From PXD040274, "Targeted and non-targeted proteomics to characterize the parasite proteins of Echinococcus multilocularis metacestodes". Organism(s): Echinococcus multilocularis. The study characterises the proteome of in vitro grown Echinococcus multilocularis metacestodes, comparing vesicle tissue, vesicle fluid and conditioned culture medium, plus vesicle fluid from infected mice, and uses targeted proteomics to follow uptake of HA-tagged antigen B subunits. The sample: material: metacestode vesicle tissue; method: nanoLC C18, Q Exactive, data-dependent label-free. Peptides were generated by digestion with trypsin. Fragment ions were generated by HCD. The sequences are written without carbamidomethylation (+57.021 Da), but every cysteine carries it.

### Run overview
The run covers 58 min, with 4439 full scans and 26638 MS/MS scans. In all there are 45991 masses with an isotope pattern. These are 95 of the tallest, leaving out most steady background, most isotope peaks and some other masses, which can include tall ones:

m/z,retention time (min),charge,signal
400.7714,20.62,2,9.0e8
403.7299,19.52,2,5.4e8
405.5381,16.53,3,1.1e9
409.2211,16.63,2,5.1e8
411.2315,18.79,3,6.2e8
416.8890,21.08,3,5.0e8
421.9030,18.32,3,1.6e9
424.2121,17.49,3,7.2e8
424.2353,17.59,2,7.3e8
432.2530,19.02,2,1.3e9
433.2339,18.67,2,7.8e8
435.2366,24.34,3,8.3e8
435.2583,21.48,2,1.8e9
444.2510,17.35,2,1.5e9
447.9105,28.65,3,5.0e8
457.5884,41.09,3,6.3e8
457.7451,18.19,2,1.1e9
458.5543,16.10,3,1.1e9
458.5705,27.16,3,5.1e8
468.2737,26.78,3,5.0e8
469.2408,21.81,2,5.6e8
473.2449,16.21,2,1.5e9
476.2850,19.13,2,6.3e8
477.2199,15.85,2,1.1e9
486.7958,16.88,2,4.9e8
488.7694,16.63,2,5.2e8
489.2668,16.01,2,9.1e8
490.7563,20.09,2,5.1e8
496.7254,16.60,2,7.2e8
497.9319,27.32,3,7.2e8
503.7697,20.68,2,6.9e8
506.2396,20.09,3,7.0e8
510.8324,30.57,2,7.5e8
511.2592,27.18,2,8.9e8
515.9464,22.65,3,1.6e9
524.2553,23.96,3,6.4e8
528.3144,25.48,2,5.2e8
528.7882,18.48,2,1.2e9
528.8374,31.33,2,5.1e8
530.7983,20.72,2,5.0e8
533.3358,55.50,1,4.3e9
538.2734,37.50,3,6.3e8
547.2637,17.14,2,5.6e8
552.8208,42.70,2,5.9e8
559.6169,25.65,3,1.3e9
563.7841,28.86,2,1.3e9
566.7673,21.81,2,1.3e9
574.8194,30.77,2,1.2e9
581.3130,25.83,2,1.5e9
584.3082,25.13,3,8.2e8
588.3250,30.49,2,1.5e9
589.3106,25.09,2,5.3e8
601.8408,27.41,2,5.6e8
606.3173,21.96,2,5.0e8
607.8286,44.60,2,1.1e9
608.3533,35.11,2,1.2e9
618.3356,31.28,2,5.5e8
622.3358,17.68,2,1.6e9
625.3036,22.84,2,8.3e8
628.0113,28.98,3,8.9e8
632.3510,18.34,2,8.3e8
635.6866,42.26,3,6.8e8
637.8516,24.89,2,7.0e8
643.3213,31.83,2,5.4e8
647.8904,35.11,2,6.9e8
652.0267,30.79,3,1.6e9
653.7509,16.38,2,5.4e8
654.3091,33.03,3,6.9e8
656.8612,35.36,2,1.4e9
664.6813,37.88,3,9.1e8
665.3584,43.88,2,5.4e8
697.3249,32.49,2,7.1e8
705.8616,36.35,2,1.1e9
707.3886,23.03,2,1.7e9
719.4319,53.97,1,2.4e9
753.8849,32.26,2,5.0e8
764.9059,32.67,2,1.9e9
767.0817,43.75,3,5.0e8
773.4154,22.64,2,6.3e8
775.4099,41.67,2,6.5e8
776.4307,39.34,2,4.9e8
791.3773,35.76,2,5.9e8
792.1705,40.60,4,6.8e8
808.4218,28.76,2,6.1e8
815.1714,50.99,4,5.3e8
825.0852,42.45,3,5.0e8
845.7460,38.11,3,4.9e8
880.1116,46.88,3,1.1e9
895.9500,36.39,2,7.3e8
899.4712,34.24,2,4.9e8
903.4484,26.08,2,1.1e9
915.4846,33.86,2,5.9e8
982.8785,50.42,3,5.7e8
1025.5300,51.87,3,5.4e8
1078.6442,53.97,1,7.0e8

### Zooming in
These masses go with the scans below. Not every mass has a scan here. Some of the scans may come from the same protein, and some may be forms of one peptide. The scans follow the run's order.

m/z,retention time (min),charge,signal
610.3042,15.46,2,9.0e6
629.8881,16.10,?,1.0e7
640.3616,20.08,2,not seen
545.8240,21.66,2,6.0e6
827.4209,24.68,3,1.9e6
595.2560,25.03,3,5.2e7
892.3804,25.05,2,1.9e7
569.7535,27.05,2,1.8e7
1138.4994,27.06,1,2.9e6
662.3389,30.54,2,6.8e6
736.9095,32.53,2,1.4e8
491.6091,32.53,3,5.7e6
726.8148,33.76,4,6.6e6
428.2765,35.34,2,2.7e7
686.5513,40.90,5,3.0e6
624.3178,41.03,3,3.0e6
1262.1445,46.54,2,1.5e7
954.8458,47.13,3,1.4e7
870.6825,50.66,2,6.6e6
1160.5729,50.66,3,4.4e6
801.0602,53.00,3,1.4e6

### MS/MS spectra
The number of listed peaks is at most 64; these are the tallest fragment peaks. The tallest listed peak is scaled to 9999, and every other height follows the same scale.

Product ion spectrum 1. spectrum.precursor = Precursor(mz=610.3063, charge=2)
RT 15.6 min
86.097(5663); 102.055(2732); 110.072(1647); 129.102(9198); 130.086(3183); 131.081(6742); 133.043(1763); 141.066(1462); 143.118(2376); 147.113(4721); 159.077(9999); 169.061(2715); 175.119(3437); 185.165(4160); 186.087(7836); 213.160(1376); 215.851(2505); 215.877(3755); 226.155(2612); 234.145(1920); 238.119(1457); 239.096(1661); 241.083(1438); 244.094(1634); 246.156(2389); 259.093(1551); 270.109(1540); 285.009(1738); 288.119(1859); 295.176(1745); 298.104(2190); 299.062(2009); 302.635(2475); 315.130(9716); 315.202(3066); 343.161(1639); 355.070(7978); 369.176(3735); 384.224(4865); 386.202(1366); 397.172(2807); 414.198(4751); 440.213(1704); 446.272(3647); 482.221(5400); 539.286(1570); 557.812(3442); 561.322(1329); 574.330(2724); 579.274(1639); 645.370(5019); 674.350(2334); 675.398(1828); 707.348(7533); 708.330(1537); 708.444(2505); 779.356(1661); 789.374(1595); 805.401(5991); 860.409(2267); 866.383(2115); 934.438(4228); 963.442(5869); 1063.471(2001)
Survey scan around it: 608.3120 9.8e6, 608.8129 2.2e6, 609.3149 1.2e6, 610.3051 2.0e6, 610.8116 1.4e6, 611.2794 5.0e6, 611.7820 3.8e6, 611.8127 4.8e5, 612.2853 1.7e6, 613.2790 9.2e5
Explained peaks: 86.097 is imm(L/I); 102.055 is imm(E); 129.102 is y1-18; 130.086 is y1-17; 147.113 is y1; 185.165 is a2; 213.160 is b2; 539.286 is b6-64; 674.350 is y7; 789.374 is y8; 860.409 is y9
Proposed peptide: IVM[Oxidation]ADGEAQAAK
How sure: 90%
Protein: Prohibitin (EmuJ_000435200, A0A068XY19)
Another precursor seems to contribute: SAEECAQTVAR (2+, m/z 611.28): 159.077 is b2; 175.119 is y1; 246.156 is y2; 288.119 is b3; 446.272 is y4; 574.330 is y5; 645.370 is y6; 805.401 is y7; 934.438 is y8

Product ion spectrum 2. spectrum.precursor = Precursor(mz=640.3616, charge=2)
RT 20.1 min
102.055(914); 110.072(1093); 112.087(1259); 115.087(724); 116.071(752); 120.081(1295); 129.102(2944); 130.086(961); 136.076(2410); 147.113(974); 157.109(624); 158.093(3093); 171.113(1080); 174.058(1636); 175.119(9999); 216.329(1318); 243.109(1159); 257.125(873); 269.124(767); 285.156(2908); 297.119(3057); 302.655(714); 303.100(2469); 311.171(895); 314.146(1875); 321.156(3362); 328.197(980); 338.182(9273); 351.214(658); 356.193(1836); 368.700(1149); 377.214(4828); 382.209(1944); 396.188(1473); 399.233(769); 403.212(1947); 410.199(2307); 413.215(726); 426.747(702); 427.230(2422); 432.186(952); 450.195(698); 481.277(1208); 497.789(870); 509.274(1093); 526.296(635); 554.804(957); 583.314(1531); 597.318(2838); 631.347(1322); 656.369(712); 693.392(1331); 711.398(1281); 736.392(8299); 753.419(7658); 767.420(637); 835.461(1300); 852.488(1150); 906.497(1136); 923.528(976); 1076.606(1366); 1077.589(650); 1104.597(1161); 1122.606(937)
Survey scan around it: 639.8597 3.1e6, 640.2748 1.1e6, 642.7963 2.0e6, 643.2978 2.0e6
Explained peaks: no ion series assigned
Proposed peptide: no reliable match
Part of the spectrum fits: LGNAAVPPRPMR (2+, m/z 639.86): 171.113 is b2; 175.119 is y1; 285.156 is b3; 356.193 is b4; 403.212 is y3; 427.230 is b5; 526.296 is b6; 656.369 is y5; 753.419 is y6; 852.488 is y7; 923.528 is y8; 1104.597 is b11

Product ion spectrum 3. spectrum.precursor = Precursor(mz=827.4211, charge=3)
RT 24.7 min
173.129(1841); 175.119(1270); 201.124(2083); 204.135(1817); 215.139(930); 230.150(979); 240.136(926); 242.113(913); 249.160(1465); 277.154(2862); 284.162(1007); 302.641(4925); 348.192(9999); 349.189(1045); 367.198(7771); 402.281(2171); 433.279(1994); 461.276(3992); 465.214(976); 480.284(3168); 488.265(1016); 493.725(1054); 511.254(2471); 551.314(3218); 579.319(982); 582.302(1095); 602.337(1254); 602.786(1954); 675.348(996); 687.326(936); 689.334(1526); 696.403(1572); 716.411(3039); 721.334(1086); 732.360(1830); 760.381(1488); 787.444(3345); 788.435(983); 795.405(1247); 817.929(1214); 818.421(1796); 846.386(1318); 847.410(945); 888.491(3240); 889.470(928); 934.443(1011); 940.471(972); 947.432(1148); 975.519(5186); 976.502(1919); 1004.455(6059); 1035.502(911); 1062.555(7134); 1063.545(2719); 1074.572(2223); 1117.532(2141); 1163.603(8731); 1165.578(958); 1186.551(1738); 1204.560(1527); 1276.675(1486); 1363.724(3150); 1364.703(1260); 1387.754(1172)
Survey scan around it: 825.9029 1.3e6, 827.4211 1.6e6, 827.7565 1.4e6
Explained peaks: 173.129 is internal IS-28; 201.124 is internal IS; 215.139 is internal LT; 230.150 is internal TK; 242.113 is b3-18; 402.281 is y3; 465.214 is b9-18^2; 488.265 is y9^2; 493.725 is b10-18^2; 582.302 is y11^2; 602.786 is b12^2; 716.411 is y6; 787.444 is y7; 817.929 is y16^2; 846.386 is b8; 847.410 is b17^2; 888.491 is y8; 947.432 is b9; 975.519 is y9; 1004.455 is b10; 1062.555 is y10; 1117.532 is b11; 1163.603 is y11; 1186.551 is b12-18; 1204.560 is b12; 1276.675 is y12; 1363.724 is y13
Proposed peptide: ASTKDVDETGISLTSSTANAEVRK
How sure: 99%
Protein: Oxalate:formate antiporter (A0A068Y846)

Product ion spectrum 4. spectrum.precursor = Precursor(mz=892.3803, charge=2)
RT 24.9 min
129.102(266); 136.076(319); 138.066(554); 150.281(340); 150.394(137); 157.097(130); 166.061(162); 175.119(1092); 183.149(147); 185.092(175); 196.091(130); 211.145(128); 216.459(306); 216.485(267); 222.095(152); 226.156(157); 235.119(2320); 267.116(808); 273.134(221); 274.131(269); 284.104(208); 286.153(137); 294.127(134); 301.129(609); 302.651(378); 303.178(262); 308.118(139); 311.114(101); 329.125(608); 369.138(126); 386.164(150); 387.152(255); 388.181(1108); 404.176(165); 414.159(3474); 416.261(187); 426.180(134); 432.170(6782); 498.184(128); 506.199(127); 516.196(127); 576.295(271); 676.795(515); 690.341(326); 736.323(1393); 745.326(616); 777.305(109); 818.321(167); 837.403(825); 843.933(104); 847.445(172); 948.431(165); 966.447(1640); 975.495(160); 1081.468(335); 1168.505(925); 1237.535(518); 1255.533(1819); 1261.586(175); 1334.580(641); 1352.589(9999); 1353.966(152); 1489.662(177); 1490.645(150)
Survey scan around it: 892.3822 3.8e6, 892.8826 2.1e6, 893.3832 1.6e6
Explained peaks: 136.076 is imm(Y); 157.097 is internal PS-28; 175.119 is y1; 185.092 is internal PS; 235.119 is internal HP; 267.116 is a2; 273.134 is internal YH-28; 286.153 is y2-17; 301.129 is internal YH; 303.178 is y2; 387.152 is internal PSSD; 404.176 is a3; 414.159 is b3-18; 416.261 is y3; 432.170 is b3; 516.196 is internal PSSDE; 576.295 is y4; 676.795 is y11^2; 690.341 is y5; 736.323 is y12-18^2; 745.326 is y12^2; 818.321 is b7; 837.403 is y6; 948.431 is y7-18; 966.447 is y7; 1081.468 is y8; 1168.505 is y9; 1237.535 is y10-18; 1255.533 is y10; 1334.580 is y11-18; 1352.589 is y11; 1489.662 is y12
Proposed peptide: MYHPSSDEFNCIQR
How sure: 99%
Protein: Glutathione S-transferase 3, mitochondrial (EmuJ_000886800, A0A068Y9K2)

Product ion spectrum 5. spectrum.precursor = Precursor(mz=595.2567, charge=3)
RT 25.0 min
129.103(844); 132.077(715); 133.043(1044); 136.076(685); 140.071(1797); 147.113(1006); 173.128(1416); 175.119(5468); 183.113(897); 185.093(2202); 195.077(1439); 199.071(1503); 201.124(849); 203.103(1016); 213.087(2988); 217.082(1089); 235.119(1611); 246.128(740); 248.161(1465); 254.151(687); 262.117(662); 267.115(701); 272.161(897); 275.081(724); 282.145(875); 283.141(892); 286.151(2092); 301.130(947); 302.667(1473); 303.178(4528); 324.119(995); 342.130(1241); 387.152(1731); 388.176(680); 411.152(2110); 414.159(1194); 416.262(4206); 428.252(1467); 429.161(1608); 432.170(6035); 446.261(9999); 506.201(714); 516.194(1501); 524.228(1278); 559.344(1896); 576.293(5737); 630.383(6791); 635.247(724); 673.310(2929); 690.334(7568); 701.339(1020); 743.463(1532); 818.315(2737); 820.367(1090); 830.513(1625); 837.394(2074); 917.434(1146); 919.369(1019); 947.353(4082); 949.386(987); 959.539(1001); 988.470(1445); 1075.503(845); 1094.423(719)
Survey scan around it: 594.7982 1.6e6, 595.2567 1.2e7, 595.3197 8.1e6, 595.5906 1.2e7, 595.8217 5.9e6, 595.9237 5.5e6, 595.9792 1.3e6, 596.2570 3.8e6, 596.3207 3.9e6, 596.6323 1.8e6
Same neutral mass as scan 4, at another charge and at about the same time. Recurring here: that scan's b3, b7, y1, y2, y3, y4 and y5.
Explained peaks: 133.043 is imm(C(cam)); 136.076 is imm(Y); 175.119 is y1; 185.093 is internal PS; 235.119 is internal HP; 262.117 is internal FN; 267.115 is a2; 275.081 is internal NC; 286.151 is y2-17; 301.130 is internal YH; 303.178 is y2; 387.152 is internal PSSD; 414.159 is b3-18; 416.262 is y3; 432.170 is b3; 516.194 is internal PSSDE; 576.293 is y4; 673.310 is y5-17; 690.334 is y5; 818.315 is b7; 947.353 is b8; 1094.423 is b9
Proposed peptide: MYHPSSDEFNCIQR
How sure: 99%
Protein: Glutathione S-transferase 3, mitochondrial (EmuJ_000886800, A0A068Y9K2)

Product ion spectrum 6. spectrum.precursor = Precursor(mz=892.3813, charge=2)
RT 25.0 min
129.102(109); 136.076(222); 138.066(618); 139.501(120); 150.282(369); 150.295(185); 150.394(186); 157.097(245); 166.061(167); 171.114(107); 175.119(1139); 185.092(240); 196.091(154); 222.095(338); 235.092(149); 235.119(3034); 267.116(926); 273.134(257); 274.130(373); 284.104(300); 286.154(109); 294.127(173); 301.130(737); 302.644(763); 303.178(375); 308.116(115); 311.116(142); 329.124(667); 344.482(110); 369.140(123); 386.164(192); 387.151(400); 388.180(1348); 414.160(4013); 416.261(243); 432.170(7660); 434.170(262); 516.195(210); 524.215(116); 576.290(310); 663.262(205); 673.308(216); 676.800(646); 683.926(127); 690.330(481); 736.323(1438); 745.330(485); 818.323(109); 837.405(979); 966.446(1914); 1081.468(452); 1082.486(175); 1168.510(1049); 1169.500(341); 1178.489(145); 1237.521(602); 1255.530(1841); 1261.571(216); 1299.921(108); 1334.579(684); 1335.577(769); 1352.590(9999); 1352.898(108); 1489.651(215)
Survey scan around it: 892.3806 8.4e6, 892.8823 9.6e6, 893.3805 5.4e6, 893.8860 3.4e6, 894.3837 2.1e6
The same neutral mass as scan 5, at another charge and at about the same time. The peaks in common include that scan's b3, b7, y1, y2, y3, y4 and y5.
Explained peaks: 136.076 is imm(Y); 157.097 is internal PS-28; 175.119 is y1; 185.092 is internal PS; 235.119 is internal HP; 267.116 is a2; 273.134 is internal YH-28; 286.154 is y2-17; 301.130 is internal YH; 303.178 is y2; 387.151 is internal PSSD; 414.160 is b3-18; 416.261 is y3; 432.170 is b3; 516.195 is internal PSSDE; 576.290 is y4; 663.262 is internal PSSDEF; 673.308 is y5-17; 676.800 is y11^2; 690.330 is y5; 736.323 is y12-18^2; 745.330 is y12^2; 818.323 is b7; 837.405 is y6; 966.446 is y7; 1081.468 is y8; 1168.510 is y9; 1237.521 is y10-18; 1255.530 is y10; 1334.579 is y11-18; 1335.577 is y11-17; 1352.590 is y11; 1489.651 is y12
Proposed peptide: MYHPSSDEFNCIQR
How sure: 99%
Protein: Glutathione S-transferase 3, mitochondrial (EmuJ_000886800, A0A068Y9K2)

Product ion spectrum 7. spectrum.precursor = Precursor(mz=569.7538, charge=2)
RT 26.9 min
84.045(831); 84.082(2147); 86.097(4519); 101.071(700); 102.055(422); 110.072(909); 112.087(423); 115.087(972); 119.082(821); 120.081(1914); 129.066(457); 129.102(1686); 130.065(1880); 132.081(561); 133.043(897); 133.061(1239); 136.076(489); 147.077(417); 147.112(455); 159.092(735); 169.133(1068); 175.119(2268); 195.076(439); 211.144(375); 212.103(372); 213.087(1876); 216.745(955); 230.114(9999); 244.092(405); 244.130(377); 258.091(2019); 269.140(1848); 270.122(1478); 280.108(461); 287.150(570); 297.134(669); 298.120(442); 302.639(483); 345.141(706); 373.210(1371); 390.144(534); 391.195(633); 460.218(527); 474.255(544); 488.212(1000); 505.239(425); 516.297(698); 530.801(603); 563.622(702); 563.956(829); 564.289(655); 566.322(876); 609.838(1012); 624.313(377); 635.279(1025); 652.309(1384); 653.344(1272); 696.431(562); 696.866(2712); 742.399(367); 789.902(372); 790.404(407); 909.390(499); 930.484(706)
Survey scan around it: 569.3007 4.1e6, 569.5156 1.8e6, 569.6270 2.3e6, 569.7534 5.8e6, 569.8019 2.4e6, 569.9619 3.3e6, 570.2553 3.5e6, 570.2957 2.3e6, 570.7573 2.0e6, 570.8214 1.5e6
Explained peaks: 84.082 is imm(K-17); 120.081 is imm(F); 133.043 is imm(C(cam)); 133.061 is y1; 212.103 is y2-18; 213.087 is y2-17; 230.114 is y2; 244.130 is b2; 390.144 is y3; 391.195 is b3; 488.212 is b4-17; 505.239 is b4; 624.313 is a5; 635.279 is b5-17; 652.309 is b5; 909.390 is b7
Proposed peptide: KDFNFPCPN
How sure: 99%
Protein: Glutathione S-transferase 3, mitochondrial (EmuJ_000886800, A0A068Y9K2)

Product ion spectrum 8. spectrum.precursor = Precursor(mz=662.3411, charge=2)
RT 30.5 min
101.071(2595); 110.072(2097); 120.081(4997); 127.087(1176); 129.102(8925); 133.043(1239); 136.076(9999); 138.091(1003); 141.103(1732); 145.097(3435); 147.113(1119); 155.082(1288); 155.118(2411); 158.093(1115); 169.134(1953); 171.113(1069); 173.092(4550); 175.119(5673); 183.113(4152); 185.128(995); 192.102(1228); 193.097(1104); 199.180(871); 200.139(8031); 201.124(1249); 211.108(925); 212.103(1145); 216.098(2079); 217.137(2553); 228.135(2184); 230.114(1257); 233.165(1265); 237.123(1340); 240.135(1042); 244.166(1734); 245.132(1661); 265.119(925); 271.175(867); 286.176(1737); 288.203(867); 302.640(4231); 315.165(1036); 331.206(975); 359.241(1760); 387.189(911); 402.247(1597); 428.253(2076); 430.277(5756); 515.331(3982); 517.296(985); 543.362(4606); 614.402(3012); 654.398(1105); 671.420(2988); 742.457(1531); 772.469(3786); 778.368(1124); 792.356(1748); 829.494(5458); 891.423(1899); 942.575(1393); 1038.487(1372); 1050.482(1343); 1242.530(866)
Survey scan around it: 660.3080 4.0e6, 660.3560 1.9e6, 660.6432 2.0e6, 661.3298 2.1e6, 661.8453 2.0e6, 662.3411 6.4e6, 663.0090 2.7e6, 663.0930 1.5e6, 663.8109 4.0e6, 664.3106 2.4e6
Explained peaks: 101.071 is imm(Q); 120.081 is imm(F); 129.102 is y1-18; 133.043 is imm(C(cam)); 145.097 is a2; 147.113 is y1; 155.082 is b2-18; 173.092 is b2; 286.176 is b3; 387.189 is y3-17; 517.296 is y4; 792.356 is y6; 891.423 is y7; 1038.487 is y8
Proposed peptide: TALFVCDIQEK
How sure: 80%
Protein: Isochorismatase domain containing protein 2 (EmuJ_001024400, A0A068YCN2), if the peptide is right

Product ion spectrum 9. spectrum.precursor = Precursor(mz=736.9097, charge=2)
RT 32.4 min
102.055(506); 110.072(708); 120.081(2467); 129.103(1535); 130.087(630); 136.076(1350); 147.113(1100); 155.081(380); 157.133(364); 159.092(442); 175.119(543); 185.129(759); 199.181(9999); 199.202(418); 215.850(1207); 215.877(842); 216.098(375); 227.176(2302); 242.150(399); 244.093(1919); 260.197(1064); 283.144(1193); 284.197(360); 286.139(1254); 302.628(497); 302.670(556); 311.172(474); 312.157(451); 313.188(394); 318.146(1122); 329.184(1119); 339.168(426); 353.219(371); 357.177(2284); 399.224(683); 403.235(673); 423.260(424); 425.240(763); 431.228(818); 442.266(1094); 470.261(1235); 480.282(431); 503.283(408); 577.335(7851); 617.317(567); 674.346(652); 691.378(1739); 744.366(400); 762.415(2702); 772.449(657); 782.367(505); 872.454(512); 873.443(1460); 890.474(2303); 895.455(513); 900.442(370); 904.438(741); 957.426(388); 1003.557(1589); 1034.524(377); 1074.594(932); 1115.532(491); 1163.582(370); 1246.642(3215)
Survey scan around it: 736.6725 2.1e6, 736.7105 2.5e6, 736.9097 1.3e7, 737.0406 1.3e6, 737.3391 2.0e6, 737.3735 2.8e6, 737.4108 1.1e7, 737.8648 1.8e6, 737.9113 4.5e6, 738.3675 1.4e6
Explained peaks: 129.103 is y1-18; 130.087 is y1-17; 136.076 is imm(Y); 147.113 is y1; 155.081 is internal PG; 157.133 is internal AL-28; 185.129 is internal AL; 199.181 is a2; 227.176 is b2; 242.150 is internal LQ; 244.093 is internal GDA; 260.197 is y2; 284.197 is b3; 286.139 is internal IGD; 313.188 is internal ALQ; 318.146 is internal PGY; 357.177 is internal IGDA; 399.224 is b4; 423.260 is y3; 431.228 is internal PGYL; 442.266 is a5; 470.261 is b5; 480.282 is y4; 577.335 is y5; 674.346 is y6-17; 691.378 is y6; 762.415 is y7; 873.443 is y8-17; 890.474 is y8; 1003.557 is y9; 1074.594 is y10; 1246.642 is y12
Proposed peptide: LIGDALQANPGYLK
How sure: 99%
Protein: Prohibitin (EmuJ_000435200, A0A068XY19)

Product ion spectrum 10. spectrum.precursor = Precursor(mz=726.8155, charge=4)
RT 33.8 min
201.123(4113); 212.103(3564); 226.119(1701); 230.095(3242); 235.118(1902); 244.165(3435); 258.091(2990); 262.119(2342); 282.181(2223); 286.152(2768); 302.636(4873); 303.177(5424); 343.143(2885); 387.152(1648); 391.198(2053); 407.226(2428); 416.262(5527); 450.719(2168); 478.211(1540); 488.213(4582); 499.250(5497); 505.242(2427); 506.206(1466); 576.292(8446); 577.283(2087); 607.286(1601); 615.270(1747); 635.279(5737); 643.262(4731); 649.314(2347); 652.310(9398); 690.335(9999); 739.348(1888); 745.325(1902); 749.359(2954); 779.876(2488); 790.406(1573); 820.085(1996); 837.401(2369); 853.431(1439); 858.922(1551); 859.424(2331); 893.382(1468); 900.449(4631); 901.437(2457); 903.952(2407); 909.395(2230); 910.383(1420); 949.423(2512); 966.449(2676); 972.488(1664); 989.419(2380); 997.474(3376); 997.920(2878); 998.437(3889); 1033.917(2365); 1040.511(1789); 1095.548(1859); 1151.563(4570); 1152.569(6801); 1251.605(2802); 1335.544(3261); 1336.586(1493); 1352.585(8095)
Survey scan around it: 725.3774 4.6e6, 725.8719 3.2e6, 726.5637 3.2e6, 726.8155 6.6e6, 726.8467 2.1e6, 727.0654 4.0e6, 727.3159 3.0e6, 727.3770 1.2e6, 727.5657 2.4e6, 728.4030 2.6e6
Explained peaks: 212.103 is internal PN; 226.119 is b2-18; 230.095 is internal PC-28; 235.118 is internal HP; 258.091 is internal PC; 262.119 is internal FN; 286.152 is y2-17; 303.177 is y2; 343.143 is internal PNM; 387.152 is internal PSSD; 391.198 is b3; 416.262 is y3; 488.213 is b4-17; 505.242 is b4; 506.206 is internal PNMY; 576.292 is y4; 635.279 is b5-17; 643.262 is internal PNMYH; 652.310 is b5; 690.335 is y5; 745.325 is y12^2; 749.359 is b6; 837.401 is y6; 909.395 is b7; 910.383 is b22^3; 949.423 is y7-17; 966.449 is y7; 989.419 is b8-17; 997.920 is y16^2; 1033.917 is b17^2; 1335.544 is y11-17; 1352.585 is y11
Proposed peptide: KDFNFPCPNMYHPSSDEFNCIQR via the M+1 peak
How sure: 99%
Protein: Glutathione S-transferase 3, mitochondrial (EmuJ_000886800, A0A068Y9K2)

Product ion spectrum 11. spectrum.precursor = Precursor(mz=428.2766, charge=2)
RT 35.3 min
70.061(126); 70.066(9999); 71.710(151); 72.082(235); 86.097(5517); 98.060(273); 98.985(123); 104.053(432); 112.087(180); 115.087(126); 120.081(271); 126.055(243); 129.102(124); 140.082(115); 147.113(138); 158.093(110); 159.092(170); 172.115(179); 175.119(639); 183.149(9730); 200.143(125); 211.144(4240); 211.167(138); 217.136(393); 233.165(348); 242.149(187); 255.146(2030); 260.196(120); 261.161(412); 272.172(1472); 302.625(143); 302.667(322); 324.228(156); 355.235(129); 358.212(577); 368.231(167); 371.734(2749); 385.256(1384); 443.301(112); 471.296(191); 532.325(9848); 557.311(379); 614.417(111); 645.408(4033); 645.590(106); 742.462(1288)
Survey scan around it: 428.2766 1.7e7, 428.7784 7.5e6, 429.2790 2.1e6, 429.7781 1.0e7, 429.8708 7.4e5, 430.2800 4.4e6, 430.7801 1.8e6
Explained peaks: 70.066 is imm(P); 86.097 is imm(L/I); 112.087 is imm(R-17); 120.081 is imm(F); 158.093 is y1-17; 175.119 is y1; 183.149 is a2; 211.144 is b2; 233.165 is internal IF-28; 255.146 is y2-17; 261.161 is internal IF; 272.172 is y2; 324.228 is b3; 358.212 is internal PIF; 368.231 is y3-17; 371.734 is y6^2; 385.256 is y3; 443.301 is a4; 471.296 is b4; 532.325 is y4; 645.408 is y5; 742.462 is y6
Proposed peptide: LPIFLPR
How sure: 99%
Protein: Glutathione S-transferase 3, mitochondrial (EmuJ_000886800, A0A068Y9K2)

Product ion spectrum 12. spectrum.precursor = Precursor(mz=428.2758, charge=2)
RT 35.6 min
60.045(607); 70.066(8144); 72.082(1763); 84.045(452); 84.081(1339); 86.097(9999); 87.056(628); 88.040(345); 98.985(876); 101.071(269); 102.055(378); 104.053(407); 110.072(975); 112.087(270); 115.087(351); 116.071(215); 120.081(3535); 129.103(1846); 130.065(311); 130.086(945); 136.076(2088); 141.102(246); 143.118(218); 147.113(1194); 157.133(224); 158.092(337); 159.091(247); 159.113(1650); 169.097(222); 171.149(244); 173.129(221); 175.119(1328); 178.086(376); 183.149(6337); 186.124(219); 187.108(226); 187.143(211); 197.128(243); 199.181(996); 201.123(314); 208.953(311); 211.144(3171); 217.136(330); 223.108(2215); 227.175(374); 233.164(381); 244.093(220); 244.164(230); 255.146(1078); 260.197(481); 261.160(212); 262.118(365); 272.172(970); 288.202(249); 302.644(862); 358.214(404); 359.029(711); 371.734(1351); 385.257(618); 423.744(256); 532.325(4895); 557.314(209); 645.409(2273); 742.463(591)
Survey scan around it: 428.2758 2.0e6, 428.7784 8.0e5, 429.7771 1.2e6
The same precursor as scan 11 and at about the same time. The peaks in common include that scan's b2, y1, y2, y3, y4, y5, y6 and y6^2.
Explained peaks: 70.066 is imm(P); 86.097 is imm(L/I); 112.087 is imm(R-17); 120.081 is imm(F); 158.092 is y1-17; 175.119 is y1; 183.149 is a2; 211.144 is b2; 233.164 is internal IF-28; 255.146 is y2-17; 261.160 is internal IF; 272.172 is y2; 358.214 is internal PIF; 371.734 is y6^2; 385.257 is y3; 532.325 is y4; 645.409 is y5; 742.463 is y6
Proposed peptide: LPIFLPR
How sure: 99%
Protein: Glutathione S-transferase 3, mitochondrial (EmuJ_000886800, A0A068Y9K2)

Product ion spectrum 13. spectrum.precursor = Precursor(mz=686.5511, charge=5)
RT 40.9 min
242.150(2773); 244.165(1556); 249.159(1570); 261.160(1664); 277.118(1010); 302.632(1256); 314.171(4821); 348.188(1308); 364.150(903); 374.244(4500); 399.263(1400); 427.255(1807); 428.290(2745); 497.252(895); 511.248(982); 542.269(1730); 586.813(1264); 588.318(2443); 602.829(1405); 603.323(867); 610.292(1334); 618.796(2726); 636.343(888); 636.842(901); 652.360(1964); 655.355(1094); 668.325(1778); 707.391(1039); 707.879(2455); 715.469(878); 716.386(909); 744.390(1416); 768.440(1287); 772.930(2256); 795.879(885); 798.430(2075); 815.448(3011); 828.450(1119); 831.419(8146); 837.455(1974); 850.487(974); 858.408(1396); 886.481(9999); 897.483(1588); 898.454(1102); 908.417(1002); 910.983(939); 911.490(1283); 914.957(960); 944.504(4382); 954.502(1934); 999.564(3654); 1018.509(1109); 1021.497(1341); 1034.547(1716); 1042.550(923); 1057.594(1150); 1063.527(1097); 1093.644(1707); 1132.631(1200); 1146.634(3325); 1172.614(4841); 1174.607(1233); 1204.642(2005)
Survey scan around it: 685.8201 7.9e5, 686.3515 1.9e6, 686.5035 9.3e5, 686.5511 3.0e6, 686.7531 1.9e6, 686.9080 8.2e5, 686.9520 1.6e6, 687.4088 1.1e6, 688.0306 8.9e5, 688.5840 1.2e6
Explained peaks: 348.188 is y4; 364.150 is internal SFE; 497.252 is b4-18; 511.248 is b8^2; 542.269 is y6; 602.829 is y12^2; 610.292 is b10-17^2; 618.796 is b10^2; 652.360 is y13^2; 655.355 is y7; 668.325 is b11^2; 707.391 is y14-18^2; 707.879 is y14-17^2; 716.386 is y14^2; 768.440 is y8; 772.930 is y15^2; 795.879 is b14-17^2; 828.450 is y16-18^2; 837.455 is y16^2; 897.483 is y9; 908.417 is b7; 910.983 is y17^2; 911.490 is y17^2 iso1; 954.502 is y18^2; 1021.497 is b8; 1034.547 is y10; 1204.642 is y12
Proposed peptide: DKDRETYITNVGQSFEIQVGLHELLGHGSGK via the M+1 peak
How sure: 98%
Protein: Dipeptidyl peptidase 3 (EmuJ_001028100, A0A068YK72)

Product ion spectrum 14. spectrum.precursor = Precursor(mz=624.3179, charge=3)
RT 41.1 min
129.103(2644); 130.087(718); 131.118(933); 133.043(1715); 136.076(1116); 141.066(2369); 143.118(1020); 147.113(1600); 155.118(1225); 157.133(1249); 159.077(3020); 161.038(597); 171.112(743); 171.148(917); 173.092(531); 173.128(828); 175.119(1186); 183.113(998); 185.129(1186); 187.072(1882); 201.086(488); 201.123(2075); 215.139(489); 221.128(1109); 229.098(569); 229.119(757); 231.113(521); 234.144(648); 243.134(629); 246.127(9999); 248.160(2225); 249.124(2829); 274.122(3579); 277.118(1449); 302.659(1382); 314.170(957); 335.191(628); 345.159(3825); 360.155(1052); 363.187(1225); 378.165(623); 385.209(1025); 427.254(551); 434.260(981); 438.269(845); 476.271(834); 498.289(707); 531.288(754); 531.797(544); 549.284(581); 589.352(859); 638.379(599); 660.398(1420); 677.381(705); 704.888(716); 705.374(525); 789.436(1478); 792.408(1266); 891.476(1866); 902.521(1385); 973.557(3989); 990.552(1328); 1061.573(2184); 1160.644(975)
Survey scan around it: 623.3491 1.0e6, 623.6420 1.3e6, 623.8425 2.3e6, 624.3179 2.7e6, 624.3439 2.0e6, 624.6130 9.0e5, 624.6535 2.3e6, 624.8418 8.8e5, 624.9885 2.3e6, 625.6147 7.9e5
Explained peaks: 129.103 is y1-18; 130.087 is y1-17; 147.113 is y1; 159.077 is a2; 187.072 is b2; 248.160 is y2; 314.170 is internal VVD; 335.191 is y3; 360.155 is internal FET-18; 378.165 is internal FET; 385.209 is internal AVVD; 434.260 is y4; 531.288 is y10^2; 549.284 is y5; 677.381 is y6; 704.888 is y13^2; 792.408 is y7; 891.476 is y8; 990.552 is y9; 1061.573 is y10; 1160.644 is y11
Proposed peptide: GEFETFVAVVDKDVSTK
How sure: 99%
Protein: Dipeptidyl peptidase 3 (EmuJ_001028100, A0A068YK72)

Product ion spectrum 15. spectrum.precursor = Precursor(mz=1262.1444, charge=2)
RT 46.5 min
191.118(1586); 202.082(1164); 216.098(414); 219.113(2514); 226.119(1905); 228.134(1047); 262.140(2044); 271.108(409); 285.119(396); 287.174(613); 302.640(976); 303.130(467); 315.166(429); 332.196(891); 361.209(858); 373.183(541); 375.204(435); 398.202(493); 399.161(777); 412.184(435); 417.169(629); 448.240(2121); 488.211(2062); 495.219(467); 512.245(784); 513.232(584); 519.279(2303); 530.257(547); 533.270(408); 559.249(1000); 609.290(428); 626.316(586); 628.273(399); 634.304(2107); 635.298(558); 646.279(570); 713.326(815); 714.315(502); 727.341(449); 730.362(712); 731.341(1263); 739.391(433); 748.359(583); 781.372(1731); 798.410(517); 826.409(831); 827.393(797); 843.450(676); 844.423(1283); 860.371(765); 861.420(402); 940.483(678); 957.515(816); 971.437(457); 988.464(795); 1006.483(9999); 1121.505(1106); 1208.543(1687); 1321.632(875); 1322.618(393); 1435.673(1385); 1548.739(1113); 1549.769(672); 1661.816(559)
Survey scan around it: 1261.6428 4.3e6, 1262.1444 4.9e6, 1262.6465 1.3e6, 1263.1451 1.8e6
Explained peaks: 191.118 is a2; 202.082 is internal NS; 216.098 is internal NT; 219.113 is b2; 226.119 is internal PQ; 228.134 is internal LN; 262.140 is y2; 285.119 is internal SNT-18; 303.130 is internal SNT; 315.166 is internal LNS; 332.196 is b3; 361.209 is y3; 375.204 is internal FLN; 448.240 is y4; 488.211 is internal DPQF; 519.279 is y5; 533.270 is b5; 559.249 is internal PQFDA; 634.304 is y6; 646.279 is internal PQFDAS; 730.362 is b7-18; 731.341 is b7-17; 748.359 is b7; 781.372 is y7; 843.450 is b8-18; 844.423 is b8-17; 957.515 is b9-17; 988.464 is y9-18; 1006.483 is y9; 1121.505 is y10; 1208.543 is y11; 1321.632 is y12; 1435.673 is y13; 1548.739 is y14; 1661.816 is y15
Proposed peptide: AFLNSNTLLLNLSDPQFDASVDK via the M+1 peak
How sure: 99%
Protein: Prohibitin (EmuJ_000435200, A0A068XY19)

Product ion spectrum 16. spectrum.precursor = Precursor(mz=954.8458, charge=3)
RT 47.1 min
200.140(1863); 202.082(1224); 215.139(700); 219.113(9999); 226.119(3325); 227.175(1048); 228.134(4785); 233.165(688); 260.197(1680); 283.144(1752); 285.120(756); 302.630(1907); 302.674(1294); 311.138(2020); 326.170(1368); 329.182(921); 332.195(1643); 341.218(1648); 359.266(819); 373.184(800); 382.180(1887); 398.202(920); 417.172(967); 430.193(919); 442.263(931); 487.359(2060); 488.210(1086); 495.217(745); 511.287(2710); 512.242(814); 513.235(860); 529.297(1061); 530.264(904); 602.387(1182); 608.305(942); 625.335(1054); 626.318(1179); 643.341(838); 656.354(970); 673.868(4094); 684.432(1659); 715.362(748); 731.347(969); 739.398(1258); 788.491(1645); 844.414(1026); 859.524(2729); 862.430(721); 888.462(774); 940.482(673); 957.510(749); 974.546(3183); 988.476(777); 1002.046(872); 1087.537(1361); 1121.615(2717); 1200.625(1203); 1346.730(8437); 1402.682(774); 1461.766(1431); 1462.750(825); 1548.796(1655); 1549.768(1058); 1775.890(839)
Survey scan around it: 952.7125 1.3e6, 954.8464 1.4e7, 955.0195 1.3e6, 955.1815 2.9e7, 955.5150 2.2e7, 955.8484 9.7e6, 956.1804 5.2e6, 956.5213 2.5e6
Explained peaks: 200.140 is internal LN-28; 202.082 is internal NS; 215.139 is internal TL; 219.113 is b2; 226.119 is internal PQ; 227.175 is internal LL; 228.134 is internal LN; 260.197 is y2; 329.182 is internal NTL; 332.195 is b3; 341.218 is internal LLN; 359.266 is y3; 373.184 is internal PQF; 417.172 is internal NSNT; 430.193 is internal NLSD; 442.263 is internal NTLL; 487.359 is y4; 488.210 is internal DPQF; 602.387 is y5; 625.335 is y11^2; 673.868 is y12^2; 684.432 is y6-17; 731.347 is b7-17; 788.491 is y7; 844.414 is b8-17; 859.524 is y8; 888.462 is y16^2; 957.510 is b9-17; 974.546 is b9; 1121.615 is y10; 1200.625 is y22-17^2; 1346.730 is y12; 1461.766 is y13; 1548.796 is y14; 1775.890 is y16
Proposed peptide: AFLNSNTLLLNLSDPQFDASVDKVIK
How sure: 99%
Protein: Prohibitin (EmuJ_000435200, A0A068XY19)

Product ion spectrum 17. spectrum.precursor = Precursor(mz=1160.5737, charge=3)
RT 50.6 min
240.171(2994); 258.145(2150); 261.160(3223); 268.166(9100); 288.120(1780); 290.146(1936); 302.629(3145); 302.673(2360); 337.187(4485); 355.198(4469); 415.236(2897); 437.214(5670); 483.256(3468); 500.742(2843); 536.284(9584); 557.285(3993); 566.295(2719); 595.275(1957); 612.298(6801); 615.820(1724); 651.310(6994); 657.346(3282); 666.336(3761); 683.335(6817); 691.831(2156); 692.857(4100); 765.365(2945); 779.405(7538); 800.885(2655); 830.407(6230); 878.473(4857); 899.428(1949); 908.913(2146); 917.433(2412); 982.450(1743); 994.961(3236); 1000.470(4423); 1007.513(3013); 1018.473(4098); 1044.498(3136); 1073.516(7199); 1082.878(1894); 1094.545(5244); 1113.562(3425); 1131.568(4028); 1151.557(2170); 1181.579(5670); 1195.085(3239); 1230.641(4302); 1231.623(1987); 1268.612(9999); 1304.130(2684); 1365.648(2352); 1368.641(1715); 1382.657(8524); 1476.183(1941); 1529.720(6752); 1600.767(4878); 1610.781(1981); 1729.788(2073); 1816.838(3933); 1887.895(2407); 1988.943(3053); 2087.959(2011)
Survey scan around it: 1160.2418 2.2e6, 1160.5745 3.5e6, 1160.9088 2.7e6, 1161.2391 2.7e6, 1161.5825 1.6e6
Explained peaks: 258.145 is internal GLS; 261.160 is b2; 268.166 is internal IPG; 288.120 is internal ASE; 290.146 is y2; 355.198 is internal PGLS; 415.236 is b4; 437.214 is y3; 483.256 is internal PGLSQ; 536.284 is y4; 612.298 is internal PGLSQE; 651.310 is y5; 691.831 is y12^2; 765.365 is y13^2; 779.405 is y6; 800.885 is y14^2; 878.473 is y7; 908.913 is y16^2; 994.961 is y18^2; 1007.513 is y8; 1044.498 is y19^2; 1073.516 is b10-17; 1094.545 is y9; 1151.557 is y21^2; 1181.579 is y10; 1195.085 is y22^2; 1268.612 is y11; 1304.130 is y24^2; 1365.648 is y12-17; 1368.641 is y25^2; 1382.657 is y12; 1476.183 is y27^2; 1529.720 is y13; 1600.767 is y14; 1729.788 is y15; 1816.838 is y16; 1887.895 is y17; 1988.943 is y18; 2087.959 is y19
Proposed peptide: FIPGLSQEAFSTIVTASEAFNSSSEVKDVFDR via the M+1 peak
How sure: 99%
Protein: Dipeptidyl peptidase 3 (EmuJ_001028100, A0A068YK72)

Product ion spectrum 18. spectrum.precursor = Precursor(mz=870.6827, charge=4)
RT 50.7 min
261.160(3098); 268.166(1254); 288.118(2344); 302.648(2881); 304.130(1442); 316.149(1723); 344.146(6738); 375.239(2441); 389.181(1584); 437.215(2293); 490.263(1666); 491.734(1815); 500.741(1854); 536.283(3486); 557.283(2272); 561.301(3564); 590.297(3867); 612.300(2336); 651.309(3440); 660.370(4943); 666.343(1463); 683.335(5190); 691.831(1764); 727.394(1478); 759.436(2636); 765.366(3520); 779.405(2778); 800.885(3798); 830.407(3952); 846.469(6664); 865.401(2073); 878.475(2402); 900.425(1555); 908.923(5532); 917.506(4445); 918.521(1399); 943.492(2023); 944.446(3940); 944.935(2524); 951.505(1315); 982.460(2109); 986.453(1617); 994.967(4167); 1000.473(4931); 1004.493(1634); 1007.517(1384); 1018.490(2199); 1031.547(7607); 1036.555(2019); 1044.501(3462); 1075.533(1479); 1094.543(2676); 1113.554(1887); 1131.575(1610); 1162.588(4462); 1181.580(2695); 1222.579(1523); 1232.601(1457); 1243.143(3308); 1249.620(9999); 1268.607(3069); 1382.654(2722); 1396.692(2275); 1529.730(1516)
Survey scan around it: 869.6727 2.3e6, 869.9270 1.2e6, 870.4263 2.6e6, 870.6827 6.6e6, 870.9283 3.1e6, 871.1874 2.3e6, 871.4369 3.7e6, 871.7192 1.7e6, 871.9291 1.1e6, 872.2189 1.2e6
Explained peaks: 261.160 is b2; 268.166 is internal IPG; 288.118 is internal ASE; 316.149 is internal SEV; 437.215 is y3; 490.263 is internal KDVF; 536.283 is y4; 612.300 is internal PGLSQE; 651.309 is y5; 691.831 is y12^2; 765.366 is y13^2; 779.405 is y6; 800.885 is y14^2; 865.401 is y15^2; 878.475 is y7; 908.923 is y16^2; 943.492 is b9; 944.446 is y17^2; 986.453 is y18-17^2; 994.967 is y18^2; 1007.517 is y8; 1044.501 is y19^2; 1094.543 is y9; 1181.580 is y10; 1268.607 is y11; 1382.654 is y12; 1529.730 is y13
Proposed peptide: FIPGLSQEAFSTIVTASEAFNSSSEVKDVFDR via the M+1 peak
How sure: 99%
Protein: Dipeptidyl peptidase 3 (EmuJ_001028100, A0A068YK72)

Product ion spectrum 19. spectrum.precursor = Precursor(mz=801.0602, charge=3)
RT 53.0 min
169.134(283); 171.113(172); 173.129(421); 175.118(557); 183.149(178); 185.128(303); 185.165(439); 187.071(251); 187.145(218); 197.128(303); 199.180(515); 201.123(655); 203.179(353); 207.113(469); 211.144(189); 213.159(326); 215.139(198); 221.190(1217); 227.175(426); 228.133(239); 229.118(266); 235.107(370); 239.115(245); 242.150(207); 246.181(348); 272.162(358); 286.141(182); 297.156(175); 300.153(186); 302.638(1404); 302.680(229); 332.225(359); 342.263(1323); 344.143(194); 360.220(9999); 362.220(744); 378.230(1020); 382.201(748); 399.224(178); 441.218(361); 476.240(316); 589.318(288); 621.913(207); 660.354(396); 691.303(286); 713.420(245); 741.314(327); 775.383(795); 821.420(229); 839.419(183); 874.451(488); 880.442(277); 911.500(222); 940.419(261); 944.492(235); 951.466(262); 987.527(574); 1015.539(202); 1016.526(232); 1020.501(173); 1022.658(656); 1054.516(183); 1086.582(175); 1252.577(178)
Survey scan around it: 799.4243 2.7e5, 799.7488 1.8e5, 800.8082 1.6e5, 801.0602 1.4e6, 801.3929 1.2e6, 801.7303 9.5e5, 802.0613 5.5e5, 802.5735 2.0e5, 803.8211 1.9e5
Explained peaks: 207.113 is a2; 235.107 is b2; 246.181 is y2; 476.240 is y4; 589.318 is y5; 660.354 is y6; 775.383 is y7; 874.451 is y8; 987.527 is y9
Proposed peptide: AYYGDLQEIMMVLVDAIDDVK
How sure: 90%
Protein: Dipeptidyl peptidase 3 (EmuJ_001028100, A0A068YK72)

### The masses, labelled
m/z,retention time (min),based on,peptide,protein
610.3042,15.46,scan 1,IVM[Oxidation]ADGEAQAAK,Prohibitin (A0A068XY19)
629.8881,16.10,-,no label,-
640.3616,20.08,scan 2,no label,-
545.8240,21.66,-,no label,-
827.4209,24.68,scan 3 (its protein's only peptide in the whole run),ASTKDVDETGISLTSSTANAEVRK,Oxalate:formate antiporter (A0A068Y846) (rests on one peptide)
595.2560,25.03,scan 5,MYHPSSDEFNCIQR,"Glutathione S-transferase 3, mitochondrial (A0A068Y9K2)"
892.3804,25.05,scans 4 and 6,MYHPSSDEFNCIQR,"Glutathione S-transferase 3, mitochondrial (A0A068Y9K2)"
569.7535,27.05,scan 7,KDFNFPCPN,"Glutathione S-transferase 3, mitochondrial (A0A068Y9K2)"
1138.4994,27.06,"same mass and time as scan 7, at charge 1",KDFNFPCPN,"Glutathione S-transferase 3, mitochondrial (A0A068Y9K2)"
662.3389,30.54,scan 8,TALFVCDIQEK (uncertain),"Isochorismatase domain containing protein 2 (A0A068YCN2), if the peptide is right"
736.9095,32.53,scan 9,LIGDALQANPGYLK,Prohibitin (A0A068XY19)
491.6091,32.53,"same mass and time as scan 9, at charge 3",LIGDALQANPGYLK,Prohibitin (A0A068XY19)
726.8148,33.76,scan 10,KDFNFPCPNMYHPSSDEFNCIQR via the M+1 peak,"Glutathione S-transferase 3, mitochondrial (A0A068Y9K2)"
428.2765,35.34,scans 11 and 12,LPIFLPR,"Glutathione S-transferase 3, mitochondrial (A0A068Y9K2)"
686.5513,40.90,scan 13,DKDRETYITNVGQSFEIQVGLHELLGHGSGK via the M+1 peak,Dipeptidyl peptidase 3 (A0A068YK72)
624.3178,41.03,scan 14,GEFETFVAVVDKDVSTK,Dipeptidyl peptidase 3 (A0A068YK72)
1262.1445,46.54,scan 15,AFLNSNTLLLNLSDPQFDASVDK via the M+1 peak,Prohibitin (A0A068XY19)
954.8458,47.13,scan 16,AFLNSNTLLLNLSDPQFDASVDKVIK,Prohibitin (A0A068XY19)
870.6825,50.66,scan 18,FIPGLSQEAFSTIVTASEAFNSSSEVKDVFDR via the M+1 peak,Dipeptidyl peptidase 3 (A0A068YK72)
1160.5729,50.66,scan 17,FIPGLSQEAFSTIVTASEAFNSSSEVKDVFDR via the M+1 peak,Dipeptidyl peptidase 3 (A0A068YK72)
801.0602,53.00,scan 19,AYYGDLQEIMMVLVDAIDDVK,Dipeptidyl peptidase 3 (A0A068YK72)

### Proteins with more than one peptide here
- Scans 1, 9, 15 and 16: 4 peptides of Prohibitin (EmuJ_000435200, A0A068XY19). These scans cover residues 216-241 and 262-287 of its 289 residues.
- Scans 4, 5, 6, 7, 10, 11 and 12: 4 peptides of Glutathione S-transferase 3, mitochondrial (EmuJ_000886800, A0A068Y9K2). These scans cover residues 15-21 and 49-71 of its 206 residues.
- Scans 13, 14, 17, 18 and 19: 4 peptides of Dipeptidyl peptidase 3 (EmuJ_001028100, A0A068YK72). These scans cover residues 111-142, 237-257, 317-333 and 418-448 of its 726 residues.